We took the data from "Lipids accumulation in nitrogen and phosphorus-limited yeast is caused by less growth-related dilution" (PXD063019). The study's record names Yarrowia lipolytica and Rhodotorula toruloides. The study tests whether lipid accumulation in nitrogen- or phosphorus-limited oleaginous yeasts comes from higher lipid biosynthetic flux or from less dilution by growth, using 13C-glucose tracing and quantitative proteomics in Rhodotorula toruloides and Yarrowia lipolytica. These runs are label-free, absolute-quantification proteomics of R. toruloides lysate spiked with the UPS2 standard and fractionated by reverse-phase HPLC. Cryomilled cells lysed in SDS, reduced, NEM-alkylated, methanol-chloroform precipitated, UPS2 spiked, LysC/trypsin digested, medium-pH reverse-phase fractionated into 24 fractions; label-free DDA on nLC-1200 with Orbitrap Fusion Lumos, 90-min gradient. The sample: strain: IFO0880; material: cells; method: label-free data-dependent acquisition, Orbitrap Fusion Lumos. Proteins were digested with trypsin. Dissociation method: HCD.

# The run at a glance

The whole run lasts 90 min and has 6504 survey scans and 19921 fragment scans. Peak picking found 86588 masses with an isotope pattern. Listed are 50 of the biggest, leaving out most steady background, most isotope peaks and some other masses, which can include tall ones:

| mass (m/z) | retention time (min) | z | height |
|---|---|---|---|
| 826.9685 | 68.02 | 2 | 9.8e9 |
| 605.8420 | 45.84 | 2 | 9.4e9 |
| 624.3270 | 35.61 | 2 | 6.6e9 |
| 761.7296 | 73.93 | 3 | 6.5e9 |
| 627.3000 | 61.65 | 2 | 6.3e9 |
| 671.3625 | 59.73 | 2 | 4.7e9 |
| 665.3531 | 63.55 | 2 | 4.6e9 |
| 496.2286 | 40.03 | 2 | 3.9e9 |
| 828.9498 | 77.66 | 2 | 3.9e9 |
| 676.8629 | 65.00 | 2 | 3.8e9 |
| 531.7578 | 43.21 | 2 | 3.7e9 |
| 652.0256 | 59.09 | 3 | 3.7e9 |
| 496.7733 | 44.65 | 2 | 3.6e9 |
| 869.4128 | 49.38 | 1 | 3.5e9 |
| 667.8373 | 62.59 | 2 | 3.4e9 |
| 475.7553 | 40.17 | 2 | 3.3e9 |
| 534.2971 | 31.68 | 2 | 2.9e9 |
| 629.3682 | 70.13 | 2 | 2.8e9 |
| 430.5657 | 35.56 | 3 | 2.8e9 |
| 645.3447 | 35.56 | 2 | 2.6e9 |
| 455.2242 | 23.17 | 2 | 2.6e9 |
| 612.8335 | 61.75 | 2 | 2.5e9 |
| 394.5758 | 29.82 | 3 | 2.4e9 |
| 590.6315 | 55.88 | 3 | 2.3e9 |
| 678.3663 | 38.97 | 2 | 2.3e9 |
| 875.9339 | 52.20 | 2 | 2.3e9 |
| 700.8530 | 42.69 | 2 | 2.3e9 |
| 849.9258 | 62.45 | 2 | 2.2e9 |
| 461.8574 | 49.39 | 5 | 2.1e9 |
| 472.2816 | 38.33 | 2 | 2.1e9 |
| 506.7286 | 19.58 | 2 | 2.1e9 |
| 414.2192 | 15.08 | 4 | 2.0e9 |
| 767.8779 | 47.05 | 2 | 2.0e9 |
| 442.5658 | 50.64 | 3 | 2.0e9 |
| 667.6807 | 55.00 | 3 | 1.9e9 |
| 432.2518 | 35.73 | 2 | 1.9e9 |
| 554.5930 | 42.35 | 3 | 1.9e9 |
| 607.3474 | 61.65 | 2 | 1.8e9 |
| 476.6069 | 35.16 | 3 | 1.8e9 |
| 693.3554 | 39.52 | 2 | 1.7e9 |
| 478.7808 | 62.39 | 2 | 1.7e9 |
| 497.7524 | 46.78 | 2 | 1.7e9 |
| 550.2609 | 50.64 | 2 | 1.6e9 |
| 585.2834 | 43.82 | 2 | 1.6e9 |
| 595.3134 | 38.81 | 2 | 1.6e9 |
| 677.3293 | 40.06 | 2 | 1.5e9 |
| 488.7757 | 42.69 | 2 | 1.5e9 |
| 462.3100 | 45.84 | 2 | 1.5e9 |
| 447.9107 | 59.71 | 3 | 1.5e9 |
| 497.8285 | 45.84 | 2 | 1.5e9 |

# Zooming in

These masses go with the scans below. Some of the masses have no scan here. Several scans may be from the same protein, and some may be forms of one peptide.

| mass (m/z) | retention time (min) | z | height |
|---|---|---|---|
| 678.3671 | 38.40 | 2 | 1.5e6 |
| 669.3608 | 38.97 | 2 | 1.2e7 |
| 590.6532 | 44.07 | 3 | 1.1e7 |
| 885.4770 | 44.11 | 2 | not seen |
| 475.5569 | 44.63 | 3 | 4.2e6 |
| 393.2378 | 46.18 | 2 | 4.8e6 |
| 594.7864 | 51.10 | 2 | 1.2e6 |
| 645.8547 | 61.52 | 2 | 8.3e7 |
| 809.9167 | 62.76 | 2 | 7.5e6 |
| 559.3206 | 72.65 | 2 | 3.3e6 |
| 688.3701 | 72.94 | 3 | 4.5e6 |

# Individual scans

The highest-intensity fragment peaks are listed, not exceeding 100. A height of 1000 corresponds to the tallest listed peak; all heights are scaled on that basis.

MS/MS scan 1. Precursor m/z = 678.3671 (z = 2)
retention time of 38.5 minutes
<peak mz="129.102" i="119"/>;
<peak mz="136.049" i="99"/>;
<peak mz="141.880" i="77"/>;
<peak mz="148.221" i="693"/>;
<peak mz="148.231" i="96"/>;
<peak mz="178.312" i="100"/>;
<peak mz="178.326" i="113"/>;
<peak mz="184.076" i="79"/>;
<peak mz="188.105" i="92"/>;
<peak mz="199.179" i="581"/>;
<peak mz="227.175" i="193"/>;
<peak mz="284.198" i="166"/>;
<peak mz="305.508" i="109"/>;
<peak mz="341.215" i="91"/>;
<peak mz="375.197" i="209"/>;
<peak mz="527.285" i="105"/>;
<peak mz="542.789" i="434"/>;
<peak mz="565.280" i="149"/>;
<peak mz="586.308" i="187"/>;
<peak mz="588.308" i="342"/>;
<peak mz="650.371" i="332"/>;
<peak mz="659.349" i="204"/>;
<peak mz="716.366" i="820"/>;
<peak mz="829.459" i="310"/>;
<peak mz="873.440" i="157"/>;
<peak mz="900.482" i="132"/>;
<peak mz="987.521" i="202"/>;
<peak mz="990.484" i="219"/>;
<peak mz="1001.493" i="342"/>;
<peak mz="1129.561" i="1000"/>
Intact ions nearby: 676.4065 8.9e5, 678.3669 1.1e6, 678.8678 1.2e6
Putative IDs:
- LASPSAIGAPSSAAR (confident, 99%)
Fragment assignments: 716.366 = y8; 542.789 = y12 2+; 588.308 = y6; 829.459 = y9; 659.349 = y7; 987.521 = y11; 586.308 = y13 2+; 900.482 = y10; 527.285 = b6

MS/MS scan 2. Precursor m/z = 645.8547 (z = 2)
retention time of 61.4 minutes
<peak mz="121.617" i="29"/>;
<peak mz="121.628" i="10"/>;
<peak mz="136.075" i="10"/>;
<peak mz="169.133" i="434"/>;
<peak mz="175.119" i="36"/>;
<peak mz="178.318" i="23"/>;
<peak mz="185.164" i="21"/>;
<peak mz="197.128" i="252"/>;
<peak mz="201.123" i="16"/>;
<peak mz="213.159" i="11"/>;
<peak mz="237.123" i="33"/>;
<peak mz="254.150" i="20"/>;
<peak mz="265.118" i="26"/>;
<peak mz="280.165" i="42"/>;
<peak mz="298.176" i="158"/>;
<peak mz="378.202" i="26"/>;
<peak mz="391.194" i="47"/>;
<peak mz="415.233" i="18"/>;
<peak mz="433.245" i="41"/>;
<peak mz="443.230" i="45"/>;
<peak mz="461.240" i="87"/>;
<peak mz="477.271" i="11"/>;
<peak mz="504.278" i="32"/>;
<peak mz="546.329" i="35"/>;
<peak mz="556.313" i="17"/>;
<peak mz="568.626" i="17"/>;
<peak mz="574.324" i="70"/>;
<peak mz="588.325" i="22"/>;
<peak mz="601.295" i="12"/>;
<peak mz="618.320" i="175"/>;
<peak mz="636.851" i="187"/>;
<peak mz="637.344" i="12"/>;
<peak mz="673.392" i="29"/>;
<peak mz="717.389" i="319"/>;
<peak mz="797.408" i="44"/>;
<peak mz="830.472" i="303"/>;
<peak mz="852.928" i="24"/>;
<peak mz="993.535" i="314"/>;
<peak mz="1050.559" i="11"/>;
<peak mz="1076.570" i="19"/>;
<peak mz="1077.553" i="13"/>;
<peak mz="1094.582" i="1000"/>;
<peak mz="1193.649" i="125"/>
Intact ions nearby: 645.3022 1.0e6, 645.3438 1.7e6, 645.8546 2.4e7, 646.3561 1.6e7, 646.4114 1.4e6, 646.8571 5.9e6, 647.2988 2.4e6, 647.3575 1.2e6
Putative IDs:
- PVTYLVNLSER (confident, 99%)
Fragment assignments: 1094.582 = y9; 169.133 = a2; 717.389 = y6; 993.535 = y8; 830.472 = y7; 197.128 = b2; 636.851 = prec-H2O 2+; 618.320 = y5; 298.176 = b3; 1193.649 = y10; 461.240 = b4; 574.324 = b5; 391.194 = y3; 443.230 = b4-H2O; 280.165 = b3-H2O; 433.245 = a4; 175.119 = y1; 546.329 = a5; 237.123 = TY-CO internal; 504.278 = y4; 673.392 = b6; 265.118 = TY internal; 378.202 = TYL internal; 588.325 = y10-H2O 2+; 185.164 = LV-CO internal; 1076.570 = y9-H2O; 556.313 = b5-H2O; 201.123 = VT internal; 1077.553 = y9-NH3; 637.344 = prec-NH3 2+; 601.295 = y5-NH3; 477.271 = VTYL internal; 213.159 = LV internal; 136.075 = Y immonium

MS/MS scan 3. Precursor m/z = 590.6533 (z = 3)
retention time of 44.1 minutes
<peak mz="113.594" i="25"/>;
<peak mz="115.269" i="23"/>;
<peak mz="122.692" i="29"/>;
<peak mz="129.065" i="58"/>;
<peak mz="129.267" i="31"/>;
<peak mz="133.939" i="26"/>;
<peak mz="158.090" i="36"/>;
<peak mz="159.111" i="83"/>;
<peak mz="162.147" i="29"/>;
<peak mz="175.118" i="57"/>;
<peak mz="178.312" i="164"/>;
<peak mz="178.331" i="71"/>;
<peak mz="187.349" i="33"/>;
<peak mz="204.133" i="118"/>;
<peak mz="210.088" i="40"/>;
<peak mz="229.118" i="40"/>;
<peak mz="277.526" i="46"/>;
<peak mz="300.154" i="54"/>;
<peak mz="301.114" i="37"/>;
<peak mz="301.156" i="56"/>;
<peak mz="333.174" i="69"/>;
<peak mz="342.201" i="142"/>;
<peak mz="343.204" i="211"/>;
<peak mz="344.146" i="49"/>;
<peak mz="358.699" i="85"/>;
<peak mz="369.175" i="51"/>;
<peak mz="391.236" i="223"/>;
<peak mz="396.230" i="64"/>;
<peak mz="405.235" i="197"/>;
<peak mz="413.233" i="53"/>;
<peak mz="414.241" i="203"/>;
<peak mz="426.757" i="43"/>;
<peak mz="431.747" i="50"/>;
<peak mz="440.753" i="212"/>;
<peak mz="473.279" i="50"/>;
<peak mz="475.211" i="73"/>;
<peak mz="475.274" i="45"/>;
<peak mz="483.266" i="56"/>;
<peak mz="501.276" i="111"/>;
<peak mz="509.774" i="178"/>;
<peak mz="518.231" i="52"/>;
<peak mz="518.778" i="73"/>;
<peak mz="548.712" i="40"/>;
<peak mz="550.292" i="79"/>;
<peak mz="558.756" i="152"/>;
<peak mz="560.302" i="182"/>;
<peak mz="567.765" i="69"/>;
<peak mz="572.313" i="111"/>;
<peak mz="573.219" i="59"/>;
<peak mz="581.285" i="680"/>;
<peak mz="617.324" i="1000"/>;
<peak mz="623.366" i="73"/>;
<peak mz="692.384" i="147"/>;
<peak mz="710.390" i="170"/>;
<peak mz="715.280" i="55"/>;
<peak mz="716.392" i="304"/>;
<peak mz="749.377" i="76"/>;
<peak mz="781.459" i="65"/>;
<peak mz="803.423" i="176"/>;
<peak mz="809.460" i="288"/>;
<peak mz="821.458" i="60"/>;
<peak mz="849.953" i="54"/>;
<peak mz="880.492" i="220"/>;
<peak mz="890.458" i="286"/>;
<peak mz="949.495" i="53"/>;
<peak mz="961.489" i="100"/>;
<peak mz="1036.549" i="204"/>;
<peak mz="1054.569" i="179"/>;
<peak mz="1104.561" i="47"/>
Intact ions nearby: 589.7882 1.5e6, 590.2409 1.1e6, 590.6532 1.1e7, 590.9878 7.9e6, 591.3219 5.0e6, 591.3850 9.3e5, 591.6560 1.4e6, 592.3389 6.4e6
Putative IDs:
- AGAGRPISVASSVGGGLEGK (confident, 99%)
Fragment assignments: 617.324 = y7; 716.392 = y8; 809.460 = b9; 890.458 = y10; 880.492 = b10; 440.753 = b10 2+; 1036.549 = b12-H2O; 405.235 = b9 2+; 560.302 = y6; 1054.569 = b12; 803.423 = y9; 710.390 = b8; 692.384 = b8-H2O; 204.133 = y2; 961.489 = y11; 358.699 = y8 2+; 518.778 = b12-H2O 2+; 623.366 = b7; 333.174 = y3; 396.230 = b9-H2O 2+; 821.458 = y18 2+; 129.065 = b2; 300.154 = GLE internal; 849.953 = y19 2+; 431.747 = b10-H2O 2+

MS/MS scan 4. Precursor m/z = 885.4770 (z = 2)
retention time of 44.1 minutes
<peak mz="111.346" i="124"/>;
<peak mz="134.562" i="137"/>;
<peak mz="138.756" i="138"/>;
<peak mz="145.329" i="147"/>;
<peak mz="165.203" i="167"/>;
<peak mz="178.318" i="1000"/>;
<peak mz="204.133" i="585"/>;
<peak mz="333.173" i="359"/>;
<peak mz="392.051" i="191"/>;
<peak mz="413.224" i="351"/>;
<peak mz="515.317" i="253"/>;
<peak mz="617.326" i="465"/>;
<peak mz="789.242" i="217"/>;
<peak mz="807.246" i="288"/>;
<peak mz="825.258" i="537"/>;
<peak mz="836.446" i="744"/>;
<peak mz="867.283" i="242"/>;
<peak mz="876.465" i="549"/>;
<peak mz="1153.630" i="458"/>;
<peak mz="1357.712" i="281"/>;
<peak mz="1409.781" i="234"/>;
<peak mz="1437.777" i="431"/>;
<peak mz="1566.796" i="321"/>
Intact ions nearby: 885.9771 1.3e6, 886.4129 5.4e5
Same neutral mass as scan 3, in a different charge state and at about the same time. The peaks in common include scan 3's y2, y3 and y7.
Putative IDs:
- AGAGRPISVASSVGGGLEGK (possible, 60%)
Fragment assignments: 204.133 = y2; 876.465 = prec-H2O 2+; 617.326 = y7; 1153.630 = b13; 1437.777 = b17; 333.173 = y3; 413.224 = b5; 1566.796 = b18; 1357.712 = y15; 1409.781 = a17

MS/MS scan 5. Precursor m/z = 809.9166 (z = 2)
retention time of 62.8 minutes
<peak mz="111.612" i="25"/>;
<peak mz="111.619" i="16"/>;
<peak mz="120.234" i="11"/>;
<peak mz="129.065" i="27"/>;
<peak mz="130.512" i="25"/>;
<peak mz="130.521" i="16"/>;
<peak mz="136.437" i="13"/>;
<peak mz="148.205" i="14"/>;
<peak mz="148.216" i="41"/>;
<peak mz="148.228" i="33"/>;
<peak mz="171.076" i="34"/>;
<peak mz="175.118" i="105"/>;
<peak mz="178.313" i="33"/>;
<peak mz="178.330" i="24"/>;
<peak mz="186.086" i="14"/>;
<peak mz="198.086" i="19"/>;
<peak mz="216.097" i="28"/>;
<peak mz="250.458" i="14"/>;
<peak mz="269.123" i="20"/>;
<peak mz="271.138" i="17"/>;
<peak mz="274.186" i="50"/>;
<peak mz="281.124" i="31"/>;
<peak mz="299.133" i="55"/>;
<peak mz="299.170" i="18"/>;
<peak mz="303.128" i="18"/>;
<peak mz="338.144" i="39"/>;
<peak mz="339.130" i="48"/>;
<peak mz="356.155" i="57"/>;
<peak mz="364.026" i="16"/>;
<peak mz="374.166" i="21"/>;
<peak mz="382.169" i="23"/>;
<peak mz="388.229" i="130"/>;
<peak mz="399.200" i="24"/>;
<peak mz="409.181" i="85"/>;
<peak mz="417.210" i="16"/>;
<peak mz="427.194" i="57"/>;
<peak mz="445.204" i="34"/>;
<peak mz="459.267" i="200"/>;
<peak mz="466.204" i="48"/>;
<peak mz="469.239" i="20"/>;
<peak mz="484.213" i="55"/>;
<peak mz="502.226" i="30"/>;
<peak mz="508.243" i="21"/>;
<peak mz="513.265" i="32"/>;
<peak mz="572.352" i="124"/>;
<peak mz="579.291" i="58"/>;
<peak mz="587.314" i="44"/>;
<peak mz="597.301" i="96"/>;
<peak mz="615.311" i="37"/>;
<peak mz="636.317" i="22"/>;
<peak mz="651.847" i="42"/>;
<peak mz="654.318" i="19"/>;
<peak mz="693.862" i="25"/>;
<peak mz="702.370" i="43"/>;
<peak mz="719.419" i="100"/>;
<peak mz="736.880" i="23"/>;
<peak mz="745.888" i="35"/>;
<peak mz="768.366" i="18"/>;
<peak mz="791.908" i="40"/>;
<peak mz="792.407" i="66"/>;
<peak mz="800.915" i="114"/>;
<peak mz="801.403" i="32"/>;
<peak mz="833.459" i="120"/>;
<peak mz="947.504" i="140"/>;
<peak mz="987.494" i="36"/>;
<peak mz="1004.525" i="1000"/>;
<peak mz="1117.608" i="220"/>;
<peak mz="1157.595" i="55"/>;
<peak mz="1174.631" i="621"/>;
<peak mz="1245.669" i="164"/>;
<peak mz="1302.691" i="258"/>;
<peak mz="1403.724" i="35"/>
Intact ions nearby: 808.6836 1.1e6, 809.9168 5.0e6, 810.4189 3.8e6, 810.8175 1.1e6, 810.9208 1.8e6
Putative IDs:
- GASTGAGLGNNFLANVR (confident, 99%)
Fragment assignments: 1004.525 = y9; 1174.631 = y11; 1302.691 = y13; 1117.608 = y10; 459.267 = y4; 1245.669 = y12; 947.504 = y8; 388.229 = y3; 572.352 = y5; 833.459 = y7; 800.915 = prec-H2O 2+; 175.118 = y1; 719.419 = y6; 597.301 = b8-H2O; 356.155 = b5-H2O; 427.194 = b6-H2O; 484.213 = b7-H2O; 299.133 = b4-H2O; 1157.595 = y11-NH3; 274.186 = y2; 587.314 = a8; 702.370 = y14 2+; 651.847 = y13 2+; 615.311 = b8; 987.494 = y9-NH3; 745.888 = y15 2+; 1403.724 = y14; 445.204 = b6; 801.403 = prec-NH3 2+; 502.226 = b7; 216.097 = b3; 129.065 = b2; 693.862 = y14-NH3 2+; 399.200 = LGNN internal; 736.880 = y15-H2O 2+; 374.166 = b5; 198.086 = b3-H2O; 654.318 = b9-H2O; 299.170 = LAN internal; 768.366 = b10-H2O; 417.210 = a6; 186.086 = AN internal

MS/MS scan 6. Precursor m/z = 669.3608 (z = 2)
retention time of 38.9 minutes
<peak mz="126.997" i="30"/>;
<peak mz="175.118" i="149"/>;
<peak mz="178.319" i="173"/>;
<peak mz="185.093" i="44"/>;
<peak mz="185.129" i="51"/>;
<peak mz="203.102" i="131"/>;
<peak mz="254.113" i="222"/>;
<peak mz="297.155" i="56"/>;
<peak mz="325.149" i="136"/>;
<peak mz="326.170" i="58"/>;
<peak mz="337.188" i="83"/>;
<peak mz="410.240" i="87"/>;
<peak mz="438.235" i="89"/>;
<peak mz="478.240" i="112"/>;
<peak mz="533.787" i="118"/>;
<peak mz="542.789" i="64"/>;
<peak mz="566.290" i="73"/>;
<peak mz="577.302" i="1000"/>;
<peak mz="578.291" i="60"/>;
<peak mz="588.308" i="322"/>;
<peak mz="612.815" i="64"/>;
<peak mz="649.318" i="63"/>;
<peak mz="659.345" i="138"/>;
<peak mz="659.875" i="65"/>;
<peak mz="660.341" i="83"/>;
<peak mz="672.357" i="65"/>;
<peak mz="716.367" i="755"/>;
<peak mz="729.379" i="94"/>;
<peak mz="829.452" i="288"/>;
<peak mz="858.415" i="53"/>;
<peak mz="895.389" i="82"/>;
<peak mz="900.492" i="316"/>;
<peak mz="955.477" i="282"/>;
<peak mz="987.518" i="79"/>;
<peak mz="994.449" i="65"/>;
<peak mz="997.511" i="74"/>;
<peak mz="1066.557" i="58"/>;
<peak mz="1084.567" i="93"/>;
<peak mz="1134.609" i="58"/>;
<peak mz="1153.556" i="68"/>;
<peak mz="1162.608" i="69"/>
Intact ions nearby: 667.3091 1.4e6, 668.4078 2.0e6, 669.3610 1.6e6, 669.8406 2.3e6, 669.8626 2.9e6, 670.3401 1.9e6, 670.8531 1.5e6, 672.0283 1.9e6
Relative to scan 1, this peptide measures about 18.01 Da lighter. Recurring here: that scan's y6, y7, y8, y9, y10, y11 and y12 2+. Moved by the same mass, divided by the ion's charge: that scan's y13 2+ to 577.302.
Putative IDs:
- LAS(-h2o)PSAIGAPSSAAR (probable, 90%)
Fragment assignments: 577.302 = y13 2+; 716.367 = y8; 588.308 = y6; 900.492 = y10; 829.452 = y9; 254.113 = S(-h2o)PS internal; 175.118 = y1; 659.345 = y7; 325.149 = AS(-h2o)PS internal; 533.787 = y12-H2O 2+; 1084.567 = y12; 438.235 = b5; 410.240 = a5; 987.518 = y11; 542.789 = y12 2+; 612.815 = y14 2+; 1066.557 = y12-H2O; 185.129 = b2; 185.093 = PS internal

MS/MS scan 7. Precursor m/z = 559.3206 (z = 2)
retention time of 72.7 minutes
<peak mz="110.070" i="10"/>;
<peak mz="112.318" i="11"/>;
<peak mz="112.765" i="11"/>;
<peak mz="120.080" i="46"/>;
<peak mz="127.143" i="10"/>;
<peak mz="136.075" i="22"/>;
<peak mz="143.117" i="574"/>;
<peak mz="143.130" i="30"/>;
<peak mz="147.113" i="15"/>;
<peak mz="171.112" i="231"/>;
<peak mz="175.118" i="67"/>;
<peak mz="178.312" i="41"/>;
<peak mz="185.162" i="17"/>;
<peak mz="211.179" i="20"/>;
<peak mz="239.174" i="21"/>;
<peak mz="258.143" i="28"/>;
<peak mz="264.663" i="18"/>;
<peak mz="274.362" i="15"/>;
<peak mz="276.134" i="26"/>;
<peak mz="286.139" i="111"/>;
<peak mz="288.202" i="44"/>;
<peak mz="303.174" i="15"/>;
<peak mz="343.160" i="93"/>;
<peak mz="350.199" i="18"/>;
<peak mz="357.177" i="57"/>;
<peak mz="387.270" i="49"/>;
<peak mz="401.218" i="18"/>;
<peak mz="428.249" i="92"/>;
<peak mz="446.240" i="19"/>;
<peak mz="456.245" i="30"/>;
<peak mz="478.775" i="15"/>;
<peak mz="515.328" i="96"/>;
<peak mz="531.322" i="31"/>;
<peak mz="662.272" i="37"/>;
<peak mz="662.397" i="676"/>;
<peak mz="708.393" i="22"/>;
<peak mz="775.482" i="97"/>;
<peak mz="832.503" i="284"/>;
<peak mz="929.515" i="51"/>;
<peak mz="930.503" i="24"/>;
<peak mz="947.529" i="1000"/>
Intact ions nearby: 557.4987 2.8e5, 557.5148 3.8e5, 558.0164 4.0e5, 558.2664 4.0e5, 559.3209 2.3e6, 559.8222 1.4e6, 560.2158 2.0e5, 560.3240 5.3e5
Putative IDs:
- AVDGIFQVIR (confident, 99%)
Fragment assignments: 947.529 = y8; 662.397 = y5; 143.117 = a2; 832.503 = y7; 171.112 = b2; 286.139 = b3; 775.482 = y6; 515.328 = y4; 343.160 = b4; 428.249 = a5; 175.118 = y1; 929.515 = y8-H2O; 387.270 = y3; 120.080 = F immonium; 288.202 = y2; 456.245 = b5; 258.143 = a3; 276.134 = FQ internal; 930.503 = y8-NH3; 446.240 = GIFQ internal

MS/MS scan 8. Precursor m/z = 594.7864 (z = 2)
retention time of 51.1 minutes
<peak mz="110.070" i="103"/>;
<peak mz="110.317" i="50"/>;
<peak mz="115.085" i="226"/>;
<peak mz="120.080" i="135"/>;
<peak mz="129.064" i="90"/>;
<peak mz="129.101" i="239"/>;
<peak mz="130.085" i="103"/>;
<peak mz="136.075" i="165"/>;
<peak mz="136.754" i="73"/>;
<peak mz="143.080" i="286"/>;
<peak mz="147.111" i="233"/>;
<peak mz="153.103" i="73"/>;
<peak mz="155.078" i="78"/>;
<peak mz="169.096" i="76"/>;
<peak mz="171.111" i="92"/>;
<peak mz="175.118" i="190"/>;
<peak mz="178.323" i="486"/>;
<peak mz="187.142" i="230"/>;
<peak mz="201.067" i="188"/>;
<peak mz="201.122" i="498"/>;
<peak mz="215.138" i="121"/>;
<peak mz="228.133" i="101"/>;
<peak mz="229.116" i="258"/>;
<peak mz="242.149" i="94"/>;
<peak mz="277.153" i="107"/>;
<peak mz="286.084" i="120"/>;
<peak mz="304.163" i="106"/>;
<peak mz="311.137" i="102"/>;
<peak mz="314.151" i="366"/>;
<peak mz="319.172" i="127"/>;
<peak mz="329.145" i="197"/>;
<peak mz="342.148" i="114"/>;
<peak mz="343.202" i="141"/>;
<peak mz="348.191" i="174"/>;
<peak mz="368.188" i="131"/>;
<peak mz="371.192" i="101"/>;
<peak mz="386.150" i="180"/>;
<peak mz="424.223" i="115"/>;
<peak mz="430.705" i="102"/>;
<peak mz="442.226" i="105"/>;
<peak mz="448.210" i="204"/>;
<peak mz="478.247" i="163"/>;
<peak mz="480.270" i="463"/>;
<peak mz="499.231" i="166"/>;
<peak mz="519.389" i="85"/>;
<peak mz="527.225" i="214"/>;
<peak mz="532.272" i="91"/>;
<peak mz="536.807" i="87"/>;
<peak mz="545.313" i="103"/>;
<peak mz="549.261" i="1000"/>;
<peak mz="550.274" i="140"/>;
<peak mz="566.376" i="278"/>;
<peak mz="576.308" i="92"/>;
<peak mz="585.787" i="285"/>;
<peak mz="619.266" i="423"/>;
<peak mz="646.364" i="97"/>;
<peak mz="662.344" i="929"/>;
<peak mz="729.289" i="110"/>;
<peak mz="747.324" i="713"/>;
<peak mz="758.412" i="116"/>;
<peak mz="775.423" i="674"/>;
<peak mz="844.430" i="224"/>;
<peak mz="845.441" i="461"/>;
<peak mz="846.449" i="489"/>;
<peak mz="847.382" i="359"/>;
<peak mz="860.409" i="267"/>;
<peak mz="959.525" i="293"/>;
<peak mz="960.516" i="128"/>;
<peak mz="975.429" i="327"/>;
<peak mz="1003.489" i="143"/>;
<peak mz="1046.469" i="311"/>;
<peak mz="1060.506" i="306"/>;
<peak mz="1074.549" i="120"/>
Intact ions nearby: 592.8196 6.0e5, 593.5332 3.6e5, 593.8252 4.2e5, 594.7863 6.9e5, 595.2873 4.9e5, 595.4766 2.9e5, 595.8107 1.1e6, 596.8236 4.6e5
Putative IDs:
- GAGC(nem)LITEGSR (confident, 99%)
Fragment assignments: 549.261 = y5; 662.344 = y6; 775.423 = y7; 1060.506 = y9; 585.787 = prec-H2O 2+; 527.225 = b5; 448.210 = y4; 175.118 = y1; 499.231 = a5; 1003.489 = y8; 319.172 = y3; 758.412 = y7-NH3; 129.064 = b2

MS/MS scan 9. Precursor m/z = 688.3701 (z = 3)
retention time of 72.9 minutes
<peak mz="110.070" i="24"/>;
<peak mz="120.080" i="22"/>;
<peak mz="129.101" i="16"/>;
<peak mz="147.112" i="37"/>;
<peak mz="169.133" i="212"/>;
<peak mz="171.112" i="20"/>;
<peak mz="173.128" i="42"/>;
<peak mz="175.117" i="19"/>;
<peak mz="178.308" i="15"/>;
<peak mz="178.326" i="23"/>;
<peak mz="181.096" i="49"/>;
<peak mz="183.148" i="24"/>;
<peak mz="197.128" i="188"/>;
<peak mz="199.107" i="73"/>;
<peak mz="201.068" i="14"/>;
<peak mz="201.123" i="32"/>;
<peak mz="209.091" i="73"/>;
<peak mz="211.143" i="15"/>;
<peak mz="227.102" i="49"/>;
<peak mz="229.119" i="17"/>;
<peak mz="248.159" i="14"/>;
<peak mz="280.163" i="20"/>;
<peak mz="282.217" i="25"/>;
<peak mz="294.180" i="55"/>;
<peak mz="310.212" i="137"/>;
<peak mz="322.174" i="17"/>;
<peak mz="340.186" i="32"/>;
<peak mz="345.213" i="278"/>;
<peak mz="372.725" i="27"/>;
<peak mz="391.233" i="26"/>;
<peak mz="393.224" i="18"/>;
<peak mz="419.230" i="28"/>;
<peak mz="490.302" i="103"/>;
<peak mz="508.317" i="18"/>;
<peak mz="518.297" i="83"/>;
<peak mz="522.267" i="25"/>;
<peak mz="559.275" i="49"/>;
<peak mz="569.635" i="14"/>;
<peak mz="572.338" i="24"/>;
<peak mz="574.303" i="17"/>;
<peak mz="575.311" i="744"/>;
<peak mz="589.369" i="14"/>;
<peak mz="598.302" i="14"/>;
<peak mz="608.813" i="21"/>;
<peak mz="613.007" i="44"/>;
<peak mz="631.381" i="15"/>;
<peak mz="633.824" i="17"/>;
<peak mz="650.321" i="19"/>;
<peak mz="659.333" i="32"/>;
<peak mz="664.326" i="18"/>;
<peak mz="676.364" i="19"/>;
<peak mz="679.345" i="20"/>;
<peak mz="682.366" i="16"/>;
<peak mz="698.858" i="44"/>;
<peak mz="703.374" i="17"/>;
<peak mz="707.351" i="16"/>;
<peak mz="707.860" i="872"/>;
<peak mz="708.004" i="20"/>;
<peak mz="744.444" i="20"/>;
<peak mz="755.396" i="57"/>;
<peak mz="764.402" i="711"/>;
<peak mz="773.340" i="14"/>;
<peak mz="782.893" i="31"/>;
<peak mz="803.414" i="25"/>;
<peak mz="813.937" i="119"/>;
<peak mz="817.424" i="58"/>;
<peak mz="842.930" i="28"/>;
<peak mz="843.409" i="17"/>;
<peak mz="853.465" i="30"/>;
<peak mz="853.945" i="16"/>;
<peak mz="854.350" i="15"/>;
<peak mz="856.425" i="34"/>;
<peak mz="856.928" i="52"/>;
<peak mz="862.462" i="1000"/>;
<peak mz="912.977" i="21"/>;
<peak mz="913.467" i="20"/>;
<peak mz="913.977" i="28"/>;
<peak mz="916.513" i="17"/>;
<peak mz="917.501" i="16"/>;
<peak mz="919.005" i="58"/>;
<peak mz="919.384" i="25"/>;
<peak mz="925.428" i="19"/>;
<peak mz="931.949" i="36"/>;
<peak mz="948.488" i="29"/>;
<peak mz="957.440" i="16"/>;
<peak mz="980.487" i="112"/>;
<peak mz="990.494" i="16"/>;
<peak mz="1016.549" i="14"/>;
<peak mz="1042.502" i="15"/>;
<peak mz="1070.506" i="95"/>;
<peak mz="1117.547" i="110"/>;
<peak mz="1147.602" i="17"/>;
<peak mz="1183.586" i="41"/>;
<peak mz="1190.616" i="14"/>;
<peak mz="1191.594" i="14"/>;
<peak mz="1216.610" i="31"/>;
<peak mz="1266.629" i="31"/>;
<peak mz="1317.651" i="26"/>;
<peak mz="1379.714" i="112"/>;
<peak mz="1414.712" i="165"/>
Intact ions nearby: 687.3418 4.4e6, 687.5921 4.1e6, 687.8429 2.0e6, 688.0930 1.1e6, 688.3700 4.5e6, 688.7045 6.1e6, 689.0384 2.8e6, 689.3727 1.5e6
Putative IDs:
- EPIPVLPTVHYNMGGIPTK (confident, 99%)
Fragment assignments: 862.462 = y16 2+; 707.860 = y13 2+; 575.311 = y16 3+; 764.402 = y14 2+; 345.213 = y3; 169.133 = PV-CO internal; 197.128 = PV internal; 1414.712 = y13; 310.212 = IPV internal; 813.937 = y15 2+; 980.487 = y9; 1117.547 = y10; 518.297 = b5-H2O; 199.107 = a2; 209.091 = b2-H2O; 919.005 = y17 2+; 817.424 = y8; 755.396 = y14-H2O 2+; 227.102 = b2; 559.275 = y10 2+; 698.858 = y13-H2O 2+; 613.007 = y17 3+; 173.128 = TV-CO internal; 147.112 = y1; 659.333 = y12 2+; 201.123 = TV internal; 340.186 = b3; 1216.610 = y11; 853.465 = y16-H2O 2+; 419.230 = b4-H2O; 1317.651 = y12; 803.414 = b15 2+; 183.148 = PI-CO internal; 572.338 = y6; 110.070 = H immonium; 608.813 = y11 2+; 171.112 = GI internal; 650.321 = y12-H2O 2+; 322.174 = b3-H2O; 703.374 = y7; 129.101 = y1-H2O; 682.366 = prec-H2O 3+; 853.945 = y16-NH3 2+; 631.381 = b6-H2O; 211.143 = PI internal; 248.159 = y2

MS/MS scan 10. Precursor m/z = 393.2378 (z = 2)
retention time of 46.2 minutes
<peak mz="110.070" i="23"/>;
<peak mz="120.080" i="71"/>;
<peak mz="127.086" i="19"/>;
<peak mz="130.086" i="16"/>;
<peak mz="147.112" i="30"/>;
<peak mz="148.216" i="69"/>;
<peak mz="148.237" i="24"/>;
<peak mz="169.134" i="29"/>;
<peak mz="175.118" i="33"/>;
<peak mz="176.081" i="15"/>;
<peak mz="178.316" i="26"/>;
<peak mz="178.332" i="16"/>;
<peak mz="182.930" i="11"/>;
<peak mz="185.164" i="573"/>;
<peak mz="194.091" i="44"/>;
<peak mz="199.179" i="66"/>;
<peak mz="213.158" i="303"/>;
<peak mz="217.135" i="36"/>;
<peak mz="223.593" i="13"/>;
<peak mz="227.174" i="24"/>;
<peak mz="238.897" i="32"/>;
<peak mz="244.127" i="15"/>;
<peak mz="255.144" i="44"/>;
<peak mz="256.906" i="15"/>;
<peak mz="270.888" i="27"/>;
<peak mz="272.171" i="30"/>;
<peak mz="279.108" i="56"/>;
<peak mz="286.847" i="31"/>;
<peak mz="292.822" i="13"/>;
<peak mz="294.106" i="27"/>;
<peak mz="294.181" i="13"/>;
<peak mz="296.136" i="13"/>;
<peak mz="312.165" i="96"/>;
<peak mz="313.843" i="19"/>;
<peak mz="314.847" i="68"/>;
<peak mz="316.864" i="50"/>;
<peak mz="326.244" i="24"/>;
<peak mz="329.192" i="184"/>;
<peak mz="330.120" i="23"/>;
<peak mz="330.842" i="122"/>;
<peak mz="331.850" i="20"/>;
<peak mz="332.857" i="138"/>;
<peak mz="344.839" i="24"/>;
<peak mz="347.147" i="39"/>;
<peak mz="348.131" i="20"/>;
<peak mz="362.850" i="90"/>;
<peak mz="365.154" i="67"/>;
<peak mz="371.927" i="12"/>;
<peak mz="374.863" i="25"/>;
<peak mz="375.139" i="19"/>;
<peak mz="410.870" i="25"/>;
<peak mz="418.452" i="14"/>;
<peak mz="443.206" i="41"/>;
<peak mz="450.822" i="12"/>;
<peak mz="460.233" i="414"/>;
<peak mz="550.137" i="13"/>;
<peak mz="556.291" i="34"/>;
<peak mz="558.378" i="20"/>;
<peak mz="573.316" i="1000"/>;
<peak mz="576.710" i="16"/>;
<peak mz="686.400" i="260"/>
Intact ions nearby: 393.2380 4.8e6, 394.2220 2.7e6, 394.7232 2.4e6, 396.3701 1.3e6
Putative IDs:
- VLLMGPR (confident, 99%)
Fragment assignments: 573.316 = y5; 185.164 = a2; 460.233 = y4; 213.158 = b2; 686.400 = y6; 329.192 = y3; 312.165 = y3-NH3; 199.179 = LL-CO internal; 255.144 = y2-NH3; 443.206 = y4-NH3; 556.291 = y5-NH3; 175.118 = y1; 272.171 = y2; 326.244 = b3; 227.174 = LL internal

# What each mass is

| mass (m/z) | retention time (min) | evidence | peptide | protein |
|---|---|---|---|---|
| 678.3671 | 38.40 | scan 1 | LASPSAIGAPSSAAR | BY PROTMAP: gi|472585380|gb|EMS22934.1| F-type H+-transporting ATPase subunit f [Rhodosporidium toruloides NP11] (A0A0K3CLQ4) |
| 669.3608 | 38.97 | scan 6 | LAS(-h2o)PSAIGAPSSAAR | BY PROTMAP: gi|472585380|gb|EMS22934.1| F-type H+-transporting ATPase subunit f [Rhodosporidium toruloides NP11] (A0A0K3CLQ4) |
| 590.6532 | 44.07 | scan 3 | AGAGRPISVASSVGGGLEGK | BY PROTMAP: gi|342319092|gb|EGU11043.1| Ras-related GTP-binding protein C [Rhodotorula glutinis ATCC 204091] (A0A0K3CBD5) |
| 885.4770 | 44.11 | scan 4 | AGAGRPISVASSVGGGLEGK (uncertain) | BY PROTMAP: gi|342319092|gb|EGU11043.1| Ras-related GTP-binding protein C [Rhodotorula glutinis ATCC 204091] (A0A0K3CBD5), if the peptide is right |
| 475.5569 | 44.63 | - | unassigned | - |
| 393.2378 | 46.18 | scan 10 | VLLMGPR | BY PROTMAP: gi|342319092|gb|EGU11043.1| Ras-related GTP-binding protein C [Rhodotorula glutinis ATCC 204091] (A0A0K3CBD5) |
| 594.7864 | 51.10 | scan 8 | GAGC(nem)LITEGSR | Succinate dehydrogenase [ubiquinone] flavoprotein subunit, mitochondrial (A0A2T0A2W7) |
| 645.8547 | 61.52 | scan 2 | PVTYLVNLSER | Obg-like ATPase homolog (A0A0K3CMQ5) |
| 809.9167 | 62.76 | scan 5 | GASTGAGLGNNFLANVR | Obg-like ATPase homolog (A0A0K3CMQ5) |
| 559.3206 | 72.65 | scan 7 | AVDGIFQVIR | Obg-like ATPase homolog (A0A0K3CMQ5) |
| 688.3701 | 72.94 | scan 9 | EPIPVLPTVHYNMGGIPTK | Succinate dehydrogenase [ubiquinone] flavoprotein subunit, mitochondrial (A0A2T0A2W7) |

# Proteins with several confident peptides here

- Scans 2, 5 and 7: 3 peptides of Obg-like ATPase homolog (FGENESH: predicted gene_8.157, A0A0K3CMQ5). These scans cover residues 98-124 and 227-237 of its 395 residues.
- Scans 3 and 10: 2 peptides of BY PROTMAP: gi|342319092|gb|EGU11043.1| Ras-related GTP-binding protein C [Rhodotorula glutinis ATCC 204091] (FGENESH: predicted gene_3.152, A0A0K3CBD5). These scans cover residues 646-652 and 945-964 of its 1034 residues. Scan 4 may belong here too.
- Scans 8 and 9: 2 peptides of Succinate dehydrogenase [ubiquinone] flavoprotein subunit, mitochondrial (AAT19DRAFT_16281, A0A2T0A2W7). These scans cover residues 291-301 and 387-405 of its 717 residues.